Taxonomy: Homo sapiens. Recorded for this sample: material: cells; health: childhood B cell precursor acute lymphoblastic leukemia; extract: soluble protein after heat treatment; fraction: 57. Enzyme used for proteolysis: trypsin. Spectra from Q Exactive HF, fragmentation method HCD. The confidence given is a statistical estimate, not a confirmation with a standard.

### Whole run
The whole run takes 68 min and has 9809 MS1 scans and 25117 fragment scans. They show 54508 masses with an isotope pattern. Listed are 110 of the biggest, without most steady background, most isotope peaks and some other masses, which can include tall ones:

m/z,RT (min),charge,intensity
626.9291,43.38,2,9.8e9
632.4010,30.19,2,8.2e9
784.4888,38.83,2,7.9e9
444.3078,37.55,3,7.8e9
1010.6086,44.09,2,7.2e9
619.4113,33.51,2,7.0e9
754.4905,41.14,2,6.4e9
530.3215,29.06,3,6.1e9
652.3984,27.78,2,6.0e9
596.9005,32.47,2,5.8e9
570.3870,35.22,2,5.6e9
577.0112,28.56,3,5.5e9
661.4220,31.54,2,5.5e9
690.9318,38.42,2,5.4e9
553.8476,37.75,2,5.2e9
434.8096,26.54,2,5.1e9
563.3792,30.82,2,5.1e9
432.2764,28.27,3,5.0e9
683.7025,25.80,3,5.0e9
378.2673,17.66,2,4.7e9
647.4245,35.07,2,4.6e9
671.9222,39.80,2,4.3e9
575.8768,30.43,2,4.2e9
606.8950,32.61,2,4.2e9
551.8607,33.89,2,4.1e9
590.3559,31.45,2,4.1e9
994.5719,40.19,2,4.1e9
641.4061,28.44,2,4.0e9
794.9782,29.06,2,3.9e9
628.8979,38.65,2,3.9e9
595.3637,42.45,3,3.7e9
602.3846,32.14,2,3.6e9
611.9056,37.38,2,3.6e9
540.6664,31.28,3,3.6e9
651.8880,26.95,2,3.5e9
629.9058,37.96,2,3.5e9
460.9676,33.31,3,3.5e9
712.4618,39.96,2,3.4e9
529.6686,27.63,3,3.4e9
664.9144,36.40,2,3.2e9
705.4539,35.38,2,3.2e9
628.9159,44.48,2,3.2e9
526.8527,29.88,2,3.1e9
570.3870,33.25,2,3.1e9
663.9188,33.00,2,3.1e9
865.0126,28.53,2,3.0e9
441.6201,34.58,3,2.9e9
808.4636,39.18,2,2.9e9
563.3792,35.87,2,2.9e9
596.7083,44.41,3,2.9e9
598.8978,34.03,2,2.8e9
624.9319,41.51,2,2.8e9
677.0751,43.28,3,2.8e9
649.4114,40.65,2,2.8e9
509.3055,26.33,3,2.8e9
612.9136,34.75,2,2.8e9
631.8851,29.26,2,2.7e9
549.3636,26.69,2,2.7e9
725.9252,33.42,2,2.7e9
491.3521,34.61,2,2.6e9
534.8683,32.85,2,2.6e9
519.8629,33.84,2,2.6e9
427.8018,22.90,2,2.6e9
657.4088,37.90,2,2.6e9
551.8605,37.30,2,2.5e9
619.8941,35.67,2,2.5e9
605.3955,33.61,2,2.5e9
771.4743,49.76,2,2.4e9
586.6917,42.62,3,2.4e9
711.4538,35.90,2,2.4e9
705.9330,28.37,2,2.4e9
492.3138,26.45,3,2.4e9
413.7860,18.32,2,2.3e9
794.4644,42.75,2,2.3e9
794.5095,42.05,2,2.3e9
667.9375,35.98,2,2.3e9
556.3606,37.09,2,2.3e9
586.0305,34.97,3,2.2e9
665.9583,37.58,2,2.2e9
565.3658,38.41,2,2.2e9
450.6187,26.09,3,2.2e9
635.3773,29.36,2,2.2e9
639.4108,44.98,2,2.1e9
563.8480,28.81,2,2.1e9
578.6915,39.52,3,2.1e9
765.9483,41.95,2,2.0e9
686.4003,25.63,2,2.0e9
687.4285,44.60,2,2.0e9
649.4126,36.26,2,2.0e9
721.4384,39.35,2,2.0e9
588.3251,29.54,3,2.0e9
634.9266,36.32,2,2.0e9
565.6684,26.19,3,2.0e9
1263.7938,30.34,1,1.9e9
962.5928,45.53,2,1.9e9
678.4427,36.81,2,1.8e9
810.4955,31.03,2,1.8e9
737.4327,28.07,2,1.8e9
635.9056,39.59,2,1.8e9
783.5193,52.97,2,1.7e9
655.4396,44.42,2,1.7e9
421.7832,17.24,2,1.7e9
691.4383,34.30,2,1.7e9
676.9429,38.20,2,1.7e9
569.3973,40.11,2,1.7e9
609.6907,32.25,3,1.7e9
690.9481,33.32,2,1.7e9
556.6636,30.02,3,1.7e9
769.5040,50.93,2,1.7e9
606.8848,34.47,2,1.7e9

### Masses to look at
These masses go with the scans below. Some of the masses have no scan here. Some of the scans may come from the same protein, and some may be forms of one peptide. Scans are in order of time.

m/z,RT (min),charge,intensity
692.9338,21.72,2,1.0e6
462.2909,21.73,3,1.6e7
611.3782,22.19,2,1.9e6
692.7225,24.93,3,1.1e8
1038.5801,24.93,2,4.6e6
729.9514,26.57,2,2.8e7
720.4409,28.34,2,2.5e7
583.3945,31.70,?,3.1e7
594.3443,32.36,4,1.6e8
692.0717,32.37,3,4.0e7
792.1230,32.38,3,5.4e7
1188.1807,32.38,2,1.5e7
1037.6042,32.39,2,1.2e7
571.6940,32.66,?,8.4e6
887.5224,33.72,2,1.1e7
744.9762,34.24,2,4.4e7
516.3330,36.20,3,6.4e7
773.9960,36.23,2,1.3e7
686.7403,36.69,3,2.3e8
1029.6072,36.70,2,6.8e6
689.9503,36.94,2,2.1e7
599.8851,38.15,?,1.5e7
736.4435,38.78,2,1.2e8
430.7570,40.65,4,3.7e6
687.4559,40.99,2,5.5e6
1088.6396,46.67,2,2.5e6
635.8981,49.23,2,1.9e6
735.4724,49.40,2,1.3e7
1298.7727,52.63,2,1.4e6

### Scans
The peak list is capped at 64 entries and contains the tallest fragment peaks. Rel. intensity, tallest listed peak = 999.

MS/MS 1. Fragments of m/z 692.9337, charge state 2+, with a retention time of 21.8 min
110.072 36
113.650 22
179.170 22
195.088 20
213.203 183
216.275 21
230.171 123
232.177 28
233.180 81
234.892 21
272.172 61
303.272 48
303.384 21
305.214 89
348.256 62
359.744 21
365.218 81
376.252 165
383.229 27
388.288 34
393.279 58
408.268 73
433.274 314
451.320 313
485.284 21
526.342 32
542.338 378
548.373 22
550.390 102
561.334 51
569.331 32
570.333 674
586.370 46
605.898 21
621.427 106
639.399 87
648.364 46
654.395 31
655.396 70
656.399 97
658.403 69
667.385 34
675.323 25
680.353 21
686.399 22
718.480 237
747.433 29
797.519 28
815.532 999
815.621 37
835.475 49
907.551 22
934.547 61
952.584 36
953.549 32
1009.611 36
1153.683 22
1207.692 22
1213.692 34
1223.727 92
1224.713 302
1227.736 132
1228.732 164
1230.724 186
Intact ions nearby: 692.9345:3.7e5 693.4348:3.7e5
Labelled peaks: 451.320 (y1), 550.390 (y2), 621.427 (y3), 718.480 (y4), 359.744 (y4++), 815.532 (y5), 408.268 (y5++), 952.584 (y6), 1009.611 (y7), 376.252 (b1), 433.274 (b2), 570.333 (b3), 667.385 (b4), 835.475 (b6), 934.547 (b7), 348.256 (a1), 542.338 (a3), 195.088 (int GH), 365.218 (int PPAV), 110.072 (imm. H), 305.214 (whole tag)
What it could be:
1. [TMTpro]-AGHPPAVK[TMTpro] 0.99
Protein: Death-associated protein 1 (DAP, P51397)

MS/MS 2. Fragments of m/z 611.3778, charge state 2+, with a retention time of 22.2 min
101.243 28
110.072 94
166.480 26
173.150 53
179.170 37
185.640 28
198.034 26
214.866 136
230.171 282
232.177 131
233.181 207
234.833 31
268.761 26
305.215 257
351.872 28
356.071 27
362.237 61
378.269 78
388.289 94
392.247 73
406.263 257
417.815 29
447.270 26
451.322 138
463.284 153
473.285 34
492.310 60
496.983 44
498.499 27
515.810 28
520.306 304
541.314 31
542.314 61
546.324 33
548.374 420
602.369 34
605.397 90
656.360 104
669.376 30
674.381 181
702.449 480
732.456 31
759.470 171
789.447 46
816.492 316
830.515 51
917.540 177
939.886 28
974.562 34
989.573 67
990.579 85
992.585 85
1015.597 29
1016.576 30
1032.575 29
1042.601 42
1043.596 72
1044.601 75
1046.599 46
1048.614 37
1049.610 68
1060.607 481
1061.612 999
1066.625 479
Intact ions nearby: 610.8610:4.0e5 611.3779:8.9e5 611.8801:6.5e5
Labelled peaks: 451.322 (y1), 548.374 (y2), 605.397 (y3), 702.449 (y4), 759.470 (y5), 816.492 (y6), 406.263 (b1), 463.284 (b2), 520.306 (b3), 674.381 (b5), 378.269 (a1), 492.310 (a3), 602.369 (p-H2O++), 305.215 (whole tag)
What it could be:
1. [TMTpro]-TGGPGPK[TMTpro] 0.99
Protein: Isobutyryl-CoA dehydrogenase, mitochondrial (ACAD8, Q9UKU7)

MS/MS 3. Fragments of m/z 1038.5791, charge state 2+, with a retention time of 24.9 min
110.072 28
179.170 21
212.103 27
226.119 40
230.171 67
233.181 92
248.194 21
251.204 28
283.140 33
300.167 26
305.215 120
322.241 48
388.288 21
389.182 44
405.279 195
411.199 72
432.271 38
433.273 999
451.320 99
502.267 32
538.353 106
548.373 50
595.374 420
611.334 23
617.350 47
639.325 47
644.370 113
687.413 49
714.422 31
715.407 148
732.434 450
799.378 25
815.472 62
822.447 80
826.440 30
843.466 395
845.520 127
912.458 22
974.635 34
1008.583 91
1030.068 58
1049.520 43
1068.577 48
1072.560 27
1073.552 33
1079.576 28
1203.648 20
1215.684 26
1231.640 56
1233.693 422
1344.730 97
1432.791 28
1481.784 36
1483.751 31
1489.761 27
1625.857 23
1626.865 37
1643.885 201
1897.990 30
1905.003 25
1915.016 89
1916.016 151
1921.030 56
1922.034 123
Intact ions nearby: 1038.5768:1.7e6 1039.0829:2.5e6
Labelled peaks: 451.320 (y1), 538.353 (y2), 595.374 (y3), 732.434 (y4), 845.520 (y5), 1008.583 (y6), 1233.693 (y8), 617.350 (y8++), 1432.791 (y10), 1643.885 (y12), 822.447 (y12++), 433.273 (b1), 644.370 (b3), 715.407 (b4), 843.466 (b5), 1068.577 (b7), 1231.640 (b8), 1344.730 (b9), 1481.784 (b10), 714.422 (y4-H2O), 1215.684 (y8-H2O), 1626.865 (y12-NH3), 826.440 (b5-NH3), 405.279 (a1), 687.413 (a4), 815.472 (a5), 1203.648 (a8), 1030.068 (p-NH3++), 212.103 (int PN), 226.119 (int QP), 283.140 (int PNA), 389.182 (int PQY), 411.199 (int PNAQ), 502.267 (int PQYL), 639.325 (int PQYLH), 110.072 (imm. H), 305.215 (whole tag)
What it could be:
1. [TMTpro]-QPNAQPQYLHGSK[TMTpro] 0.99
Protein: Cytoplasmic FMR1-interacting protein 1 (CYFIP1, Q7L576)

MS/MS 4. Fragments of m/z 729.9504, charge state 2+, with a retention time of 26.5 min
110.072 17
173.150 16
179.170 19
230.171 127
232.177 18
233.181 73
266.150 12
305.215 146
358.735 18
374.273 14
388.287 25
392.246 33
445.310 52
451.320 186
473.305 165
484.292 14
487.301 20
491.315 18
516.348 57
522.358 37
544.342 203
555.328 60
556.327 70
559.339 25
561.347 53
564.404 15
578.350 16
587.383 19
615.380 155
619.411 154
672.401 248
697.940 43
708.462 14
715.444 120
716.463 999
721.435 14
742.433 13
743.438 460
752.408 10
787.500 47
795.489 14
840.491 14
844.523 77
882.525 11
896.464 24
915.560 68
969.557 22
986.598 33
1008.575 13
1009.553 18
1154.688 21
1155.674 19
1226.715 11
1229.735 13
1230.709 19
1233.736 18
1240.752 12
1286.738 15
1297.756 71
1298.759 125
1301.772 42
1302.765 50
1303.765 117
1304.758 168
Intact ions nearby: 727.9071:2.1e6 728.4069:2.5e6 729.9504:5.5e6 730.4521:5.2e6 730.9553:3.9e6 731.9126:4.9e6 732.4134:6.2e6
Labelled peaks: 451.320 (y1), 522.358 (y2), 619.411 (y3), 716.463 (y4), 787.500 (y5), 844.523 (y6), 915.560 (y7), 986.598 (y8), 473.305 (b2), 544.342 (b3), 615.380 (b4), 672.401 (b5), 743.438 (b6), 840.491 (b7), 1008.575 (b9), 374.273 (a1), 445.310 (a2), 516.348 (a3), 587.383 (a4), 715.444 (a6), 721.435 (p-NH3++), 266.150 (int APP), 305.215 (whole tag)
What it could be:
1. [TMTpro]-PAAAGAPPAK[TMTpro] 0.99
Protein: Myosin light chain 6B (MYL6B, P14649)

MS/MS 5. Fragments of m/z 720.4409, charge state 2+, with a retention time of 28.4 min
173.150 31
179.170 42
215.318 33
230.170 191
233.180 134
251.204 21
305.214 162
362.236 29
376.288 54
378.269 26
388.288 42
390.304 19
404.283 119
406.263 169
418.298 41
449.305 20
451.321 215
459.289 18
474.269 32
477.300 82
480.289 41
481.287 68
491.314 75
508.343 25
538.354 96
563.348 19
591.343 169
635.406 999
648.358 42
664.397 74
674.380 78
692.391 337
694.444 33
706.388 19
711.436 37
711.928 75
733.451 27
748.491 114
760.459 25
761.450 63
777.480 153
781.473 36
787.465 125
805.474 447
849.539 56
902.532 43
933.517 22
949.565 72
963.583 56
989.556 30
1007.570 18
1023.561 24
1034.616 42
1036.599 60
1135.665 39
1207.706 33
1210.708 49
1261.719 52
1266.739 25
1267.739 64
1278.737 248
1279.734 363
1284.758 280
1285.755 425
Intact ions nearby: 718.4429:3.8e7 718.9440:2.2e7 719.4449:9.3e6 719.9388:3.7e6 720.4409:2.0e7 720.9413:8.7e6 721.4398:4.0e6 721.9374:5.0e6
Labelled peaks: 451.321 (y1), 538.354 (y2), 635.406 (y3), 748.491 (y4), 849.539 (y5), 963.583 (y6), 1034.616 (y7), 406.263 (b1), 477.300 (b2), 591.343 (b3), 692.391 (b4), 805.474 (b5), 902.532 (b6), 989.556 (b7), 459.289 (b2-H2O), 674.380 (b4-H2O), 787.465 (b5-H2O), 378.269 (a1), 449.305 (a2), 563.348 (a3), 664.397 (a4), 777.480 (a5), 711.436 (p-H2O++), 711.928 (p-NH3++), 305.214 (whole tag)
What it could be:
1. [TMTpro]-TANTLPSK[TMTpro] 0.99
Protein: Interleukin-1 receptor-associated kinase 4 (IRAK4, Q9NWZ3)

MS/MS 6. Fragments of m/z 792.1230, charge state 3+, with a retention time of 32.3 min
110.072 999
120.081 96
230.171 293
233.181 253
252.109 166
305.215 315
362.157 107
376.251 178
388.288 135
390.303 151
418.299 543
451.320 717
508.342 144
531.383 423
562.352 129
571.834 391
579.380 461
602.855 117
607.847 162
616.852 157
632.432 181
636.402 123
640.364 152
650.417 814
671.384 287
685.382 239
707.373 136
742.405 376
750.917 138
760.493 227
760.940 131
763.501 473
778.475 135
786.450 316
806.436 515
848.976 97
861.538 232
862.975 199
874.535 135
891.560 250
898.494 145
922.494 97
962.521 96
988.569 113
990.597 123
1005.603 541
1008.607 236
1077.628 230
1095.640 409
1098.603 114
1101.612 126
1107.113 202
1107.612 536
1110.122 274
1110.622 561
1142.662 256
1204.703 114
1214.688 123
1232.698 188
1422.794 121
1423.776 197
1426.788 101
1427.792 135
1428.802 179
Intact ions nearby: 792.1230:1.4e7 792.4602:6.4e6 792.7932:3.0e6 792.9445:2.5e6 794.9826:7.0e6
Labelled peaks: 451.320 (y1), 579.380 (y2), 650.417 (y3), 763.501 (y4), 891.560 (y5), 1005.603 (y6), 1142.662 (y7), 571.834 (y7++), 640.364 (y8++), 922.494 (y13++), 418.299 (b1), 531.383 (b2), 632.432 (b3), 760.493 (b4), 861.538 (b5), 1008.607 (b6), 1095.640 (b7), 1232.698 (b8), 616.852 (b8++), 685.382 (b9++), 742.405 (b10++), 806.436 (b11++), 862.975 (b12++), 898.494 (b13++), 962.521 (b14++), 562.352 (y2-NH3), 874.535 (y5-NH3), 988.569 (y6-NH3), 990.597 (b6-H2O), 1077.628 (b7-H2O), 1214.688 (b8-H2O), 607.847 (b8-H2O++), 390.303 (a1), 1204.703 (a8), 786.450 (p-NH3+++), 252.109 (int HN), 362.157 (int SHH), 110.072 (imm. H), 120.081 (imm. F), 305.215 (whole tag)
What it could be:
1. [TMTpro]-LITQTFSHHNQLAQK[TMTpro] 0.99
Protein: Nuclear migration protein nudC (NUDC, Q9Y266)

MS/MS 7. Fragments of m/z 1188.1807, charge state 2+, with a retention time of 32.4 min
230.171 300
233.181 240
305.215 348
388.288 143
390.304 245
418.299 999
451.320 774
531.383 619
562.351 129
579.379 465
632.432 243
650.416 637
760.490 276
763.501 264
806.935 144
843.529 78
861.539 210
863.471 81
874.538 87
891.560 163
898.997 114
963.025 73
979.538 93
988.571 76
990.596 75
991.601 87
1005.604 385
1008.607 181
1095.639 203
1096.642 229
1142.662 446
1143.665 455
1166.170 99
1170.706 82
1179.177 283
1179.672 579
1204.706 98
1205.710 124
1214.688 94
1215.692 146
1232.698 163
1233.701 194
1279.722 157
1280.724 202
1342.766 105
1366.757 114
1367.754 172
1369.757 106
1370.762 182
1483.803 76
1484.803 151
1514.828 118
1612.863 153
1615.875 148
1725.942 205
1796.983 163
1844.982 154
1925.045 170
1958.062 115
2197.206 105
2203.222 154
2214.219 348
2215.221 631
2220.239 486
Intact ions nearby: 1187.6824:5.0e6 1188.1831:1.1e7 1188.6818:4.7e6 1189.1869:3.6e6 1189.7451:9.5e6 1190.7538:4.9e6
Relative to scan 6, the neutral mass is about 1.00 Da heavier. Recurring here: scan 6's b6, b7, b8, y1, y2, y3, y4 and y5. Moved by the same mass, divided by the ion's charge: that scan's b11++ to 806.935, b12++ to 863.471, b13++ to 898.997, b14++ to 963.025, y7 to 1143.665.
Labelled peaks: 451.320 (y1), 579.379 (y2), 650.416 (y3), 763.501 (y4), 891.560 (y5), 1143.665 (y7), 1280.724 (y8), 1367.754 (y9), 1514.828 (y10), 1615.875 (y11), 1844.982 (y13), 1958.062 (y14), 979.538 (y14++), 418.299 (b1), 531.383 (b2), 632.432 (b3), 760.490 (b4), 861.539 (b5), 1008.607 (b6), 1095.639 (b7), 1232.698 (b8), 1369.757 (b9), 1484.803 (b10), 1612.863 (b11), 806.935 (b11++), 1725.942 (b12), 863.471 (b12++), 1796.983 (b13), 898.997 (b13++), 1925.045 (b14), 963.025 (b14++), 562.351 (y2-NH3), 874.538 (y5-NH3), 843.529 (b5-H2O), 990.596 (b6-H2O), 991.601 (b6-NH3), 1214.688 (b8-H2O), 1215.692 (b8-NH3), 390.304 (a1), 1204.706 (a8), 1179.177 (p-H2O++), 1179.672 (p-NH3++), 305.215 (whole tag), 1096.642 (b7 13C), 1205.710 (a8 13C), 1233.701 (b8 13C)
What it could be:
1. [TMTpro]-LITQTFSHHN[Deamidated]QLAQK[TMTpro] 0.80
2. [TMTpro]-LITQTFSHHNQLAQK[TMTpro] as its M+1 isotope 0.05
3. none of these 0.15
Protein: Nuclear migration protein nudC (NUDC, Q9Y266)

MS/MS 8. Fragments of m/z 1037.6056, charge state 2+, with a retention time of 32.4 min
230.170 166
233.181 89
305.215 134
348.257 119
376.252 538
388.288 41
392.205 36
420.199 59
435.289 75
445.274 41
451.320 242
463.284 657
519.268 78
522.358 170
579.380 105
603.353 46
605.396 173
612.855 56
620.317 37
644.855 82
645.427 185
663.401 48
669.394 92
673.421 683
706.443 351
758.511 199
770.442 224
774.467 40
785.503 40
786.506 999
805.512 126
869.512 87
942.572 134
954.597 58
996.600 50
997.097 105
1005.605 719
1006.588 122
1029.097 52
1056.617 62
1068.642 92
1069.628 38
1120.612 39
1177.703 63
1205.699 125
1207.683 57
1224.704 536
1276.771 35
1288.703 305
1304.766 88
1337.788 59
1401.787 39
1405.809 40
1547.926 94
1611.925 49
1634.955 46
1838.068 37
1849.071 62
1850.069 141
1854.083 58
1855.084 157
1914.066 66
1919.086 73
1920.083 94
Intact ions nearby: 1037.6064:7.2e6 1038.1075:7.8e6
Labelled peaks: 451.320 (y1), 522.358 (y2), 669.394 (y3), 770.442 (y4), 869.512 (y5), 1120.612 (y7), 1288.703 (y9), 644.855 (y9++), 1401.787 (y10), 1611.925 (y12), 376.252 (b1), 463.284 (b2), 673.421 (b4), 786.506 (b5), 954.597 (b7), 1068.642 (b8), 1205.699 (b9), 603.353 (b9++), 1304.766 (b10), 1405.809 (b11), 605.396 (y3-CH4SO), 706.443 (y4-CH4SO), 805.512 (y5-CH4SO), 942.572 (y6-CH4SO), 1056.617 (y7-CH4SO), 1224.704 (y9-CH4SO), 612.855 (y9-CH4SO++), 1337.788 (y10-CH4SO), 1547.926 (y12-CH4SO), 1634.955 (y13-CH4SO), 445.274 (b2-H2O), 348.257 (a1), 435.289 (a2), 645.427 (a4), 758.511 (a5), 1177.703 (a9), 1276.771 (a10), 1005.605 (p-CH4SO++), 1029.097 (p-NH3++), 420.199 (int PANH), 519.268 (int PANHV), 620.317 (int PANHVT), 305.215 (whole tag)
What it could be:
1. [TMTpro]-ASPLLPANHVTM[Oxidation]AK[TMTpro] 0.99
Protein: Isoleucine--tRNA ligase, mitochondrial (IARS2, Q9NSE4)

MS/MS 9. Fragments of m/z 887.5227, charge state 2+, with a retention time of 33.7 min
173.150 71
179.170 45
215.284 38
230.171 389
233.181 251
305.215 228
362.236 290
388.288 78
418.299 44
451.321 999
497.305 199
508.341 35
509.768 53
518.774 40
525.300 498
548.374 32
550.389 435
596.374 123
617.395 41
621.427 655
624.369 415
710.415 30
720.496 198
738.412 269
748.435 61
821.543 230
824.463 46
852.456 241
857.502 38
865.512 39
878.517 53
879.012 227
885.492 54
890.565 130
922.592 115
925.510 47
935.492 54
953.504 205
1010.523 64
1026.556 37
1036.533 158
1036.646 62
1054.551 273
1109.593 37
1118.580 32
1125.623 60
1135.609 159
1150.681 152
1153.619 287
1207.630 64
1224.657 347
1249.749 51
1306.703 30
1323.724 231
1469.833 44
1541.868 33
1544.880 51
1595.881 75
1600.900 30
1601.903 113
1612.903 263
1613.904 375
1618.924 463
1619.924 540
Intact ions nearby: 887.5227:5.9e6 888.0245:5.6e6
Labelled peaks: 451.321 (y1), 550.389 (y2), 621.427 (y3), 720.496 (y4), 821.543 (y5), 922.592 (y6), 1150.681 (y8), 1249.749 (y9), 362.236 (b1), 525.300 (b2), 624.369 (b3), 738.412 (b4), 852.456 (b5), 953.504 (b6), 1054.551 (b7), 1153.619 (b8), 1224.657 (b9), 1323.724 (b10), 935.492 (b6-H2O), 1036.533 (b7-H2O), 1135.609 (b8-H2O), 1207.630 (b9-NH3), 1306.703 (b10-NH3), 497.305 (a2), 596.374 (a3), 710.415 (a4), 824.463 (a5), 925.510 (a6), 1026.556 (a7), 1125.623 (a8), 878.517 (p-H2O++), 879.012 (p-NH3++), 305.215 (whole tag)
What it could be:
1. [TMTpro]-GYVNNTTVAVK[TMTpro] 0.99
Protein: Interleukin-1 receptor-associated kinase 4 (IRAK4, Q9NWZ3)

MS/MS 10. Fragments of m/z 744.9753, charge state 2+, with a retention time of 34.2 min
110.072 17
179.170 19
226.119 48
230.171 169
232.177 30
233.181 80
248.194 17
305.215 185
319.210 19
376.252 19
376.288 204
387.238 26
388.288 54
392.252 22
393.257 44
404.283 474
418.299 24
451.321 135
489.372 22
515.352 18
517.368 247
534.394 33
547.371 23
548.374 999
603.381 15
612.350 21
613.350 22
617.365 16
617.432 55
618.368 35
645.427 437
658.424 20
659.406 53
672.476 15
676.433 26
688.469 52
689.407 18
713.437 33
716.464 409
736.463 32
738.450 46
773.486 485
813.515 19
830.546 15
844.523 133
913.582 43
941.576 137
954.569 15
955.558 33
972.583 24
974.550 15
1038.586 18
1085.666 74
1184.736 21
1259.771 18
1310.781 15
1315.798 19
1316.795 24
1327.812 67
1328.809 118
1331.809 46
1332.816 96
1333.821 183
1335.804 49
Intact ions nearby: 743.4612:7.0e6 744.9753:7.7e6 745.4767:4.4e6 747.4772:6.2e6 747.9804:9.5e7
Labelled peaks: 451.321 (y1), 548.374 (y2), 676.433 (y3), 773.486 (y4), 844.523 (y5), 972.583 (y6), 1085.666 (y7), 404.283 (b1), 517.368 (b2), 645.427 (b3), 716.464 (b4), 813.515 (b5), 941.576 (b6), 658.424 (y3-H2O), 659.406 (y3-NH3), 955.558 (y6-NH3), 376.288 (a1), 489.372 (a2), 617.432 (a3), 688.469 (a4), 913.582 (a6), 736.463 (p-NH3++), 226.119 (int PQ), 305.215 (whole tag)
What it could be:
1. [TMTpro]-VLQAPQPK[TMTpro] 0.99
Protein: Ran-binding protein 3 (RANBP3, Q9H6Z4)

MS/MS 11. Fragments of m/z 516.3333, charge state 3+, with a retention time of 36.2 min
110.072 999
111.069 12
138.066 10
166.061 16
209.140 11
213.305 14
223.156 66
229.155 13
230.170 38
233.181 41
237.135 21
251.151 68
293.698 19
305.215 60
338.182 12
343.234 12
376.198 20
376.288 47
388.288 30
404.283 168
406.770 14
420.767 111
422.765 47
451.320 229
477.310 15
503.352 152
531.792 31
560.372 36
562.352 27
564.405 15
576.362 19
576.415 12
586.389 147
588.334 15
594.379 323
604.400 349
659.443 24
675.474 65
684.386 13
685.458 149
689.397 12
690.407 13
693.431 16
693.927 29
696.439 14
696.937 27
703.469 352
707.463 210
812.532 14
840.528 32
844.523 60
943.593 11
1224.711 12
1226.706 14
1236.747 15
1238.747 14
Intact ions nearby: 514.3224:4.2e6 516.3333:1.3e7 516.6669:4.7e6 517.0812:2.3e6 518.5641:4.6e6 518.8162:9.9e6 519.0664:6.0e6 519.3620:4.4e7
Labelled peaks: 451.320 (y1), 594.379 (y2), 707.463 (y3), 844.523 (y4), 422.765 (y4++), 943.593 (y5), 404.283 (b1), 503.352 (b2), 604.400 (b3), 703.469 (b4), 840.528 (b5), 420.767 (b5++), 477.310 (b6++), 586.389 (b3-H2O), 685.458 (b4-H2O), 376.288 (a1), 675.474 (a4), 812.532 (a5), 209.140 (int VH-CO), 223.156 (int HL-CO), 237.135 (int VH), 251.151 (int HL), 338.182 (int TVH), 110.072 (imm. H), 305.215 (whole tag)
What it could be:
1. [TMTpro]-VVTVHLE[Methyl]K[TMTpro] 0.90
Protein: Nuclear migration protein nudC (NUDC, Q9Y266)

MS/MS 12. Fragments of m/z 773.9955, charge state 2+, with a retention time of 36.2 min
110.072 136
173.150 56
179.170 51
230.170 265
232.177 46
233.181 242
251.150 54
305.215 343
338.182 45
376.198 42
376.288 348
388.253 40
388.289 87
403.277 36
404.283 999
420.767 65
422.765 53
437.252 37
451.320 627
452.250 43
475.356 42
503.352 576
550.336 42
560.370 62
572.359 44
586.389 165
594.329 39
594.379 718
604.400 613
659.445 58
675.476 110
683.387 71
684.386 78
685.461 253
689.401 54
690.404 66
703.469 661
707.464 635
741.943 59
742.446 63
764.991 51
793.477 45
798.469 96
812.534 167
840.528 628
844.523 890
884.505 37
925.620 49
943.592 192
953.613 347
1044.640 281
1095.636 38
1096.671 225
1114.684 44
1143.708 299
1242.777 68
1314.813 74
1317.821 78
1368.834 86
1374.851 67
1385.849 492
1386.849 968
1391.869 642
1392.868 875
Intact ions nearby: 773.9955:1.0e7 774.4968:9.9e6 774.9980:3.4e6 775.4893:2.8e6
Same neutral mass as scan 11, at another charge and at about the same time. The peaks in common include scan 11's b5, b5++, y1, y2, y3, y4, y4++ and y5.
Labelled peaks: 451.320 (y1), 594.379 (y2), 707.464 (y3), 844.523 (y4), 422.765 (y4++), 943.592 (y5), 1044.640 (y6), 1143.708 (y7), 572.359 (y7++), 404.283 (b1), 503.352 (b2), 604.400 (b3), 703.469 (b4), 840.528 (b5), 420.767 (b5++), 953.613 (b6), 1096.671 (b7), 586.389 (b3-H2O), 685.461 (b4-H2O), 376.288 (a1), 475.356 (a2), 675.476 (a4), 812.534 (a5), 925.620 (a6), 764.991 (p-H2O++), 251.150 (int HL), 338.182 (int TVH), 437.252 (int VTVH), 110.072 (imm. H), 305.215 (whole tag)
What it could be:
1. [TMTpro]-VVTVHLE[Methyl]K[TMTpro] 0.90
Protein: Nuclear migration protein nudC (NUDC, Q9Y266)

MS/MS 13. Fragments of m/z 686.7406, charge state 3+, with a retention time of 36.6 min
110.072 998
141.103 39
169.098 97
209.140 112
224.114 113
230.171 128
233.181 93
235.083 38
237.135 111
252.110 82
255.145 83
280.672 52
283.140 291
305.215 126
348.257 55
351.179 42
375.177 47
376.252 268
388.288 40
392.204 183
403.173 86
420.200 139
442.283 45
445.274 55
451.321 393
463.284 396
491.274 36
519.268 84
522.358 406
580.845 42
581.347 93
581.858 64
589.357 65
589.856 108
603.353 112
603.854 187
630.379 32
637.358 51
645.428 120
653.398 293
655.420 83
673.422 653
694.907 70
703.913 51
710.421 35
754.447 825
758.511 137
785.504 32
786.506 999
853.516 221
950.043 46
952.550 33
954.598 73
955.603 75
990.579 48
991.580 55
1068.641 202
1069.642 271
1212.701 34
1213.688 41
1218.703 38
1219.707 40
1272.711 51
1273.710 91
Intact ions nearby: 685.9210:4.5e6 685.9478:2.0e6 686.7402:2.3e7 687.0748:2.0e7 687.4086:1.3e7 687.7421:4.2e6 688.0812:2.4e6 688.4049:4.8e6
Compared with scan 8, the neutral mass is about 16.00 Da lighter. Recurring here: that scan's b2, b4, b5, b7, b8, b9++, y1 and y2. Moved by the same mass: that scan's y3 to 653.398, y4 to 754.447, y5 to 853.516, y9 to 1272.711.
Labelled peaks: 451.321 (y1), 522.358 (y2), 653.398 (y3), 754.447 (y4), 853.516 (y5), 990.579 (y6), 1272.711 (y9), 376.252 (b1), 463.284 (b2), 673.422 (b4), 786.506 (b5), 954.598 (b7), 1068.641 (b8), 603.353 (b9++), 445.274 (b2-H2O), 348.257 (a1), 645.428 (a4), 758.511 (a5), 141.103 (int PA-CO), 169.098 (int PA), 209.140 (int HV-CO), 224.114 (int NH-CO), 237.135 (int HV), 252.110 (int NH), 283.140 (int PAN), 351.179 (int NHV), 420.200 (int PANH), 519.268 (int PANHV), 110.072 (imm. H), 305.215 (whole tag), 955.603 (b7 13C), 991.580 (y6 13C)
What it could be:
1. [TMTpro]-ASPLLPANHVTMAK[TMTpro] 0.99
Protein: Isoleucine--tRNA ligase, mitochondrial (IARS2, Q9NSE4)

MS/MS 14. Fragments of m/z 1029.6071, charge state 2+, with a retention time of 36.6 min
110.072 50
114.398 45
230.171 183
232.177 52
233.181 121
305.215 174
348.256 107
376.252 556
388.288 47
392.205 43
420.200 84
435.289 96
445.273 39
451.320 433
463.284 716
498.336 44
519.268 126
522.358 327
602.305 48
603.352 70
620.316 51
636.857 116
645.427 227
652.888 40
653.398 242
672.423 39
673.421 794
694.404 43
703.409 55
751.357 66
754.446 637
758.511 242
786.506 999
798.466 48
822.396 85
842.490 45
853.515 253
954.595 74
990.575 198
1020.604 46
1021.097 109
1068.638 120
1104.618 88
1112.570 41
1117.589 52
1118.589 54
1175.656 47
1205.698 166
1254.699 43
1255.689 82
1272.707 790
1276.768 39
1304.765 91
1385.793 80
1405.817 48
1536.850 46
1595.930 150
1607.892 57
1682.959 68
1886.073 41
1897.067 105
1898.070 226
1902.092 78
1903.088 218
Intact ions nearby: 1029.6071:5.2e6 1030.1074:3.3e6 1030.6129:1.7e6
Same neutral mass as scan 13, at another charge and at about the same time. The peaks in common include that scan's b9++, y1, y2, y3, y4, y5, y6 and y9.
Labelled peaks: 451.320 (y1), 522.358 (y2), 653.398 (y3), 754.446 (y4), 853.515 (y5), 990.575 (y6), 1104.618 (y7), 1175.656 (y8), 1272.707 (y9), 636.857 (y9++), 1385.793 (y10), 1595.930 (y12), 798.466 (y12++), 1682.959 (y13), 376.252 (b1), 463.284 (b2), 673.421 (b4), 786.506 (b5), 954.595 (b7), 1068.638 (b8), 1205.698 (b9), 603.352 (b9++), 1304.765 (b10), 652.888 (b10++), 1405.817 (b11), 703.409 (b11++), 1536.850 (b12), 1607.892 (b13), 1254.699 (y9-H2O), 1255.689 (y9-NH3), 445.273 (b2-H2O), 694.404 (b11-H2O++), 348.256 (a1), 435.289 (a2), 645.427 (a4), 758.511 (a5), 1276.768 (a10), 1020.604 (p-H2O++), 1021.097 (p-NH3++), 420.200 (int PANH), 519.268 (int PANHV), 620.316 (int PANHVT), 110.072 (imm. H), 305.215 (whole tag)
What it could be:
1. [TMTpro]-ASPLLPANHVTMAK[TMTpro] 0.99
Protein: Isoleucine--tRNA ligase, mitochondrial (IARS2, Q9NSE4)

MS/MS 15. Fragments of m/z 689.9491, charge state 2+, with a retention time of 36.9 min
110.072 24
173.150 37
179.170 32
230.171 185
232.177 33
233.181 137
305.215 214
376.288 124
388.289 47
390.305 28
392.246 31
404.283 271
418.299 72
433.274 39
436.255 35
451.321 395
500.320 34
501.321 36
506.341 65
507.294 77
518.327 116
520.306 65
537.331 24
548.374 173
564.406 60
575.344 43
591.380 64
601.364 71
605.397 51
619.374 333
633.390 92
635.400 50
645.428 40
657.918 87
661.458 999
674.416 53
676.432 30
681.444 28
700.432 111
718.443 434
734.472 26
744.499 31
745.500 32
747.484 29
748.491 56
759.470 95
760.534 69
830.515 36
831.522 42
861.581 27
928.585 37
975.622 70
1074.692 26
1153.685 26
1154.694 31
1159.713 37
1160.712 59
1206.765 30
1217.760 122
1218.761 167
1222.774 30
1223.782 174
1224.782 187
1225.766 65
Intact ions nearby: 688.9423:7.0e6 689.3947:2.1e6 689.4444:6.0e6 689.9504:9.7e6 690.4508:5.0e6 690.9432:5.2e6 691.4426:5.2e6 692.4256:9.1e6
Labelled peaks: 451.321 (y1), 564.406 (y2), 661.458 (y3), 861.581 (y5), 975.622 (y6), 404.283 (b1), 518.327 (b2), 619.374 (b3), 718.443 (b4), 928.585 (b6), 500.320 (b2-H2O), 601.364 (b3-H2O), 700.432 (b4-H2O), 376.288 (a1), 591.380 (a3), 681.444 (p-NH3++), 305.215 (whole tag)
What it could be:
1. [TMTpro]-VNTVPLK[TMTpro] 0.98
Protein: TBC1 domain family member 22B (TBC1D22B, Q9NU19)

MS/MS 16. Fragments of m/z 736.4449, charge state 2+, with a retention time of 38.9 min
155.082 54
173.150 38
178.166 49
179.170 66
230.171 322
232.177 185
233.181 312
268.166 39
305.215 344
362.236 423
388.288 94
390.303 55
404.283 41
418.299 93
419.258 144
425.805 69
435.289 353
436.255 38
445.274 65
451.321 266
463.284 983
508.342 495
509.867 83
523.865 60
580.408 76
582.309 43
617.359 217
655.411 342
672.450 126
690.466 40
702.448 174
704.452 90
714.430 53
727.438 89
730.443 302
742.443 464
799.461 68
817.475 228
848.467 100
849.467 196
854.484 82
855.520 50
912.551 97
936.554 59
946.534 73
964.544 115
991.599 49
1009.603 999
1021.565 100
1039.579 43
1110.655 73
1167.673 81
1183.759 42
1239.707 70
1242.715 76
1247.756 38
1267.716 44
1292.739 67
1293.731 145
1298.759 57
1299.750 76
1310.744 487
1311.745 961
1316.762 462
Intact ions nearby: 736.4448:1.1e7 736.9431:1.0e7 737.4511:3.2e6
Labelled peaks: 451.321 (y1), 508.342 (y2), 655.411 (y3), 742.443 (y4), 855.520 (y5), 912.551 (y6), 1009.603 (y7), 1110.655 (y8), 362.236 (b1), 463.284 (b2), 617.359 (b4), 730.443 (b5), 817.475 (b6), 964.544 (b7), 1021.565 (b8), 419.258 (y5-H2O++), 991.599 (y7-H2O), 445.274 (b2-H2O), 799.461 (b6-H2O), 946.534 (b7-H2O), 435.289 (a2), 702.448 (a5), 936.554 (a7), 727.438 (p-H2O++), 155.082 (int PG), 268.166 (int PGL), 305.215 (whole tag)
What it could be:
1. [TMTpro]-GTPGLSFGK[TMTpro] 0.99
Protein: Isobutyryl-CoA dehydrogenase, mitochondrial (ACAD8, Q9UKU7)

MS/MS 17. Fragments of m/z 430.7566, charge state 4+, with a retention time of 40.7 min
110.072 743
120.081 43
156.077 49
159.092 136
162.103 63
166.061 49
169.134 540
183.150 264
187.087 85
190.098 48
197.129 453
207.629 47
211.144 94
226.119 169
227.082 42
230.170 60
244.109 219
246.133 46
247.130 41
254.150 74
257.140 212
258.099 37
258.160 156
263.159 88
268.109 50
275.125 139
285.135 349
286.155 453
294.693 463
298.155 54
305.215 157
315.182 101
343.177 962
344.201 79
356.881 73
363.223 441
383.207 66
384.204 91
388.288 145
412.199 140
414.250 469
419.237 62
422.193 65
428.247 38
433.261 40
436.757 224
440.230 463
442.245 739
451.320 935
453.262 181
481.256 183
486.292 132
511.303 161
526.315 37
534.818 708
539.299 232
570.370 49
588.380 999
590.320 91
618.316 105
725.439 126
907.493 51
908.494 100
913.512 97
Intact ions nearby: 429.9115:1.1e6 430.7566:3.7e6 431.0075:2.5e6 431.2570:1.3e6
Labelled peaks: 451.320 (y1), 588.380 (y2), 294.693 (y2++), 725.439 (y3), 363.223 (y3++), 436.757 (y4++), 486.292 (y5++), 534.818 (y6++), 356.881 (y6+++), 286.155 (b2), 343.177 (b3), 442.245 (b4), 539.299 (b5), 570.370 (y2-H2O), 428.247 (y4-NH3++), 258.160 (a2), 315.182 (a3), 414.250 (a4), 511.303 (a5), 169.134 (int VP-CO), 183.150 (int PI-CO), 197.129 (int VP), 211.144 (int PI), 244.109 (int WG), 247.130 (int HH-CO), 254.150 (int GVP), 257.140 (int FH-CO), 275.125 (int HH), 285.135 (int FH), 384.204 (int VFH), 422.193 (int FHH), 440.230 (int WGVP), 481.256 (int PVFH), 618.316 (int PVFHH), 110.072 (imm. H), 120.081 (imm. F), 159.092 (imm. W), 305.215 (whole tag)
What it could be:
1. VWGVPIPVFHHK[TMTpro] 0.99
Protein: Isoleucine--tRNA ligase, mitochondrial (IARS2, Q9NSE4)

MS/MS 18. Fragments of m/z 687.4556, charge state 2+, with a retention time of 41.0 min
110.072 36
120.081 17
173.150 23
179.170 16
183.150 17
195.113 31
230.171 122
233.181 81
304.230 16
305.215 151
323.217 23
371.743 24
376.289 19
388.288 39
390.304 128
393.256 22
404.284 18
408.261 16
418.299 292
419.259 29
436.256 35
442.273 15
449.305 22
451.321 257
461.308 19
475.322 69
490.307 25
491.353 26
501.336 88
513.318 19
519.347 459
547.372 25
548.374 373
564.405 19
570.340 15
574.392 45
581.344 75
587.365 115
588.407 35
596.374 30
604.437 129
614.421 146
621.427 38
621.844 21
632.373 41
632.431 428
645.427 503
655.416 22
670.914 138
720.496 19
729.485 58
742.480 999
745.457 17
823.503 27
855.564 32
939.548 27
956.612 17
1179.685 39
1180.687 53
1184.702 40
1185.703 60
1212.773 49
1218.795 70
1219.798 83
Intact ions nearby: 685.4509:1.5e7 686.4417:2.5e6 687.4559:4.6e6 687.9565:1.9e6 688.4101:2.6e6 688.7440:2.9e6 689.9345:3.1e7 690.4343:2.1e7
Labelled peaks: 451.321 (y1), 548.374 (y2), 645.427 (y3), 742.480 (y4), 371.743 (y4++), 855.564 (y5), 956.612 (y6), 418.299 (b1), 519.347 (b2), 632.431 (b3), 729.485 (b4), 501.336 (b2-H2O), 614.421 (b3-H2O), 390.304 (a1), 491.353 (a2), 604.437 (a3), 195.113 (int PP), 305.215 (whole tag)
What it could be:
1. [TMTpro]-LTLPPPK[TMTpro] 0.99
Protein: Large ribosomal subunit protein mL51 (MRPL51, Q4U2R6)

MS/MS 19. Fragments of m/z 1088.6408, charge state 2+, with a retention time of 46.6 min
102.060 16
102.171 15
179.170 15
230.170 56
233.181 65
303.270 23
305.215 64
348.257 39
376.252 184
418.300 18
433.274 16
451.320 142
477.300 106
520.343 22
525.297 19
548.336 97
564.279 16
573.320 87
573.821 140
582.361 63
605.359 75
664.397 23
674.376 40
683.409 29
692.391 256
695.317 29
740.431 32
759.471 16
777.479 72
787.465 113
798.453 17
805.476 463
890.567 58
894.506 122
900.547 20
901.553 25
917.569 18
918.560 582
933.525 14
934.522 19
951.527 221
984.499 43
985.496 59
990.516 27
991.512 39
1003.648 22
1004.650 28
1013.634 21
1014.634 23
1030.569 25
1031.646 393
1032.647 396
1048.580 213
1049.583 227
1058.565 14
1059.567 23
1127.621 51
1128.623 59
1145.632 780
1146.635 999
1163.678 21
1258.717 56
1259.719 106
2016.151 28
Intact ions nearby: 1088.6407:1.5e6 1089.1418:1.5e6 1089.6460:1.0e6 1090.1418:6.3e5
Labelled peaks: 451.320 (y1), 582.361 (y2), 683.409 (y3), 740.431 (y4), 894.506 (y6), 951.527 (y7), 1048.580 (y8), 1145.632 (y9), 573.320 (y9++), 1258.717 (y10), 376.252 (b1), 477.300 (b2), 548.336 (b3), 605.359 (b4), 692.391 (b5), 805.476 (b6), 918.560 (b7), 1031.646 (b8), 1030.569 (y8-H2O), 1127.621 (y9-H2O), 674.376 (b5-H2O), 787.465 (b6-H2O), 900.547 (b7-H2O), 1013.634 (b8-H2O), 348.257 (a1), 520.343 (a3), 664.397 (a5), 777.479 (a6), 890.567 (a7), 1003.648 (a8), 305.215 (whole tag), 1004.650 (a8 13C), 1014.634 (b8-H2O 13C), 1032.647 (b8 13C), 1049.583 (y8 13C), 1128.623 (y9-H2O 13C), 1146.635 (y9 13C)
What it could be:
1. [TMTpro]-ATAGSLILPPGPGGTMK[TMTpro] 0.99
Protein: F-BAR domain only protein 1 (FCHO1, O14526)

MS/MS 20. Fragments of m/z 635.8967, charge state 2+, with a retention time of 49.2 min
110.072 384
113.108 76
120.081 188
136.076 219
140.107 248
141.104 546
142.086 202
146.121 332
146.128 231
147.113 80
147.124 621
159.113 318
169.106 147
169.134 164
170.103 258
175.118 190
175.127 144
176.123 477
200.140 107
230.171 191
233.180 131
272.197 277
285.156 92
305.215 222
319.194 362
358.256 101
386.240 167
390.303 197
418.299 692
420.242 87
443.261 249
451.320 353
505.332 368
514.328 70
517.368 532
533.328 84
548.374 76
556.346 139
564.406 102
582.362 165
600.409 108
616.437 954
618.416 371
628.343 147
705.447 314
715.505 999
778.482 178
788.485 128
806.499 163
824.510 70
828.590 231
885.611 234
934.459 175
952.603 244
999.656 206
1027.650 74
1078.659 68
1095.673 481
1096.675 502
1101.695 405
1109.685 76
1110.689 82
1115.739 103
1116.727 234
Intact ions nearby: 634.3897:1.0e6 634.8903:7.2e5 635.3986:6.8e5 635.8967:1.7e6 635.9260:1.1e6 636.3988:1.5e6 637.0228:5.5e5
Labelled peaks: nothing assigned
What it could be: no peptide assigned

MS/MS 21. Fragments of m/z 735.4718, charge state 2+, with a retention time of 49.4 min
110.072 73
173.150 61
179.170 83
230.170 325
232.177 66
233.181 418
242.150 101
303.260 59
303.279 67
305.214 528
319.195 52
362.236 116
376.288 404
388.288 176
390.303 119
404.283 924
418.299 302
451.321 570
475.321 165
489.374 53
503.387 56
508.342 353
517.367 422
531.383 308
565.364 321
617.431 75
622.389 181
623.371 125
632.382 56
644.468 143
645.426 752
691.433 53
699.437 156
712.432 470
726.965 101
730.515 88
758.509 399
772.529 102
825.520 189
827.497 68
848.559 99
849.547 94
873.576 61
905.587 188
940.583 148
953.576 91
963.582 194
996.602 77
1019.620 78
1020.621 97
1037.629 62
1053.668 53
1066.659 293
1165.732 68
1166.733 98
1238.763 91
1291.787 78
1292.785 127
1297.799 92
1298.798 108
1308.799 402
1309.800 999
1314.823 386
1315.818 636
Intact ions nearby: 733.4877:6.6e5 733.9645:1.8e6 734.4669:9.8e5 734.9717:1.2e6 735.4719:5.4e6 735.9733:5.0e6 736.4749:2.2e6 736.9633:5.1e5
Labelled peaks: 451.321 (y1), 565.364 (y2), 712.432 (y3), 825.520 (y4), 953.576 (y5), 1066.659 (y6), 404.283 (b1), 517.367 (b2), 645.426 (b3), 758.509 (b4), 905.587 (b5), 1019.620 (b6), 376.288 (a1), 489.374 (a2), 617.431 (a3), 730.515 (a4), 726.965 (p-NH3++), 305.214 (whole tag), 1020.621 (b6 13C)
What it could be:
1. [TMTpro]-VLQIFNK[TMTpro] 0.99
Protein: MAP kinase-activated protein kinase 2 (MAPKAPK2, P49137)

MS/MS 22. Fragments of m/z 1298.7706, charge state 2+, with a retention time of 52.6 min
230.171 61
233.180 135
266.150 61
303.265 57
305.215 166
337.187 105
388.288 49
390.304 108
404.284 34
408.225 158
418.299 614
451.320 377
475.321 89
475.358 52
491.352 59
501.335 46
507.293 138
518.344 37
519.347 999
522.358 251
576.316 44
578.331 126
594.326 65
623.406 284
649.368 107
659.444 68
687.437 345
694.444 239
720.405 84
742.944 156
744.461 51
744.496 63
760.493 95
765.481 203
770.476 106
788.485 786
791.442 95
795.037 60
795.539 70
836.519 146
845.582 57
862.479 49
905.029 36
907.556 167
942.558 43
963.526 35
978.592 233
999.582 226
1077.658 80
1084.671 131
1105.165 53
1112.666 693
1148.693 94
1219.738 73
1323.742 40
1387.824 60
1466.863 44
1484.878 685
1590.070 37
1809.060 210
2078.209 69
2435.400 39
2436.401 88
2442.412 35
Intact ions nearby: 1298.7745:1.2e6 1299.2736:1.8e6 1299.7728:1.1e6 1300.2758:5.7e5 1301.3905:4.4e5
Labelled peaks: 451.320 (y1), 522.358 (y2), 623.406 (y3), 694.444 (y4), 765.481 (y5), 836.519 (y6), 907.556 (y7), 978.592 (y8), 1077.658 (y9), 1148.693 (y10), 1219.738 (y11), 1387.824 (y13), 1484.878 (y14), 742.944 (y14++), 1809.060 (y18), 905.029 (y18++), 2078.209 (y21), 418.299 (b1), 519.347 (b2), 687.437 (b4), 788.485 (b5), 942.558 (b7), 999.582 (b8), 1112.666 (b9), 1466.863 (y14-H2O), 501.335 (b2-H2O), 770.476 (b5-H2O), 390.304 (a1), 491.352 (a2), 659.444 (a4), 760.493 (a5), 1084.671 (a9), 266.150 (int PPA), 337.187 (int PPAA), 408.225 (int PPAAA), 507.293 (int PPAAAV), 305.215 (whole tag)
What it could be:
1. [TMTpro]-LTPATPGGLPPAAAVAAAAATAK[TMTpro] 0.99
Protein: Poly(U)-binding-splicing factor PUF60 (PUF60, Q9UHX1)

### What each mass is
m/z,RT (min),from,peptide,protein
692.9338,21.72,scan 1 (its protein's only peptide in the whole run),[TMTpro]-AGHPPAVK[TMTpro],DAP (rests on one peptide)
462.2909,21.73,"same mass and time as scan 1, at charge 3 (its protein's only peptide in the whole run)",[TMTpro]-AGHPPAVK[TMTpro],DAP (rests on one peptide)
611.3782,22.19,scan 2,[TMTpro]-TGGPGPK[TMTpro],ACAD8
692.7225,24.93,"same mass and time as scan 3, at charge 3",[TMTpro]-QPNAQPQYLHGSK[TMTpro],CYFIP1
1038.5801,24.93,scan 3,[TMTpro]-QPNAQPQYLHGSK[TMTpro],CYFIP1
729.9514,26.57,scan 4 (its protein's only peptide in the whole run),[TMTpro]-PAAAGAPPAK[TMTpro],MYL6B (rests on one peptide)
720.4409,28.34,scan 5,[TMTpro]-TANTLPSK[TMTpro],IRAK4
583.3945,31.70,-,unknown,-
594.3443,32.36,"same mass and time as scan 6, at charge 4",[TMTpro]-LITQTFSHHNQLAQK[TMTpro],NUDC
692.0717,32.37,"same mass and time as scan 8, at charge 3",[TMTpro]-ASPLLPANHVTM[Oxidation]AK[TMTpro],IARS2
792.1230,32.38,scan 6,[TMTpro]-LITQTFSHHNQLAQK[TMTpro],NUDC
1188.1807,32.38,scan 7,[TMTpro]-LITQTFSHHN[Deamidated]QLAQK[TMTpro] (uncertain),NUDC
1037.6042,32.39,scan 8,[TMTpro]-ASPLLPANHVTM[Oxidation]AK[TMTpro],IARS2
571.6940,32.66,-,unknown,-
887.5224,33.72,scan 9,[TMTpro]-GYVNNTTVAVK[TMTpro],IRAK4
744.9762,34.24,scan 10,[TMTpro]-VLQAPQPK[TMTpro],RANBP3
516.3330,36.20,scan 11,[TMTpro]-VVTVHLE[Methyl]K[TMTpro],NUDC
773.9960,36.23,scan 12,[TMTpro]-VVTVHLE[Methyl]K[TMTpro],NUDC
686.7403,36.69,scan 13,[TMTpro]-ASPLLPANHVTMAK[TMTpro],IARS2
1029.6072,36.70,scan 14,[TMTpro]-ASPLLPANHVTMAK[TMTpro],IARS2
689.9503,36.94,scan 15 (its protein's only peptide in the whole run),[TMTpro]-VNTVPLK[TMTpro],TBC1D22B (rests on one peptide)
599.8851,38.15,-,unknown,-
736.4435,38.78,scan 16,[TMTpro]-GTPGLSFGK[TMTpro],ACAD8
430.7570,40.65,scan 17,VWGVPIPVFHHK[TMTpro],IARS2
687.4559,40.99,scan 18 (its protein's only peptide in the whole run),[TMTpro]-LTLPPPK[TMTpro],MRPL51 (rests on one peptide)
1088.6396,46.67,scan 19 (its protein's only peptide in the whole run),[TMTpro]-ATAGSLILPPGPGGTMK[TMTpro],FCHO1 (rests on one peptide)
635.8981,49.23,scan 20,unknown,-
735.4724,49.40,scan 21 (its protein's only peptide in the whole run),[TMTpro]-VLQIFNK[TMTpro],MAPKAPK2 (rests on one peptide)
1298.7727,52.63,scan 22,[TMTpro]-LTPATPGGLPPAAAVAAAAATAK[TMTpro],PUF60

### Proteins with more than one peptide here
- Scans 2 and 16: 2 peptides of Isobutyryl-CoA dehydrogenase, mitochondrial (ACAD8, Q9UKU7). These scans cover residues 207-213 and 223-231 of its 415 residues.
- Scans 5 and 9: 2 peptides of Interleukin-1 receptor-associated kinase 4 (IRAK4, Q9NWZ3). These scans cover residues 108-115 and 203-213 of its 460 residues.
- Scans 6, 7, 11 and 12: 2 peptides of Nuclear migration protein nudC (NUDC, Q9Y266). These scans cover residues 54-68 and 240-247 of its 331 residues.
- Scans 8, 13, 14 and 17: 2 peptides of Isoleucine--tRNA ligase, mitochondrial (IARS2, Q9NSE4). These scans cover residues 373-386 and 527-538 of its 1012 residues.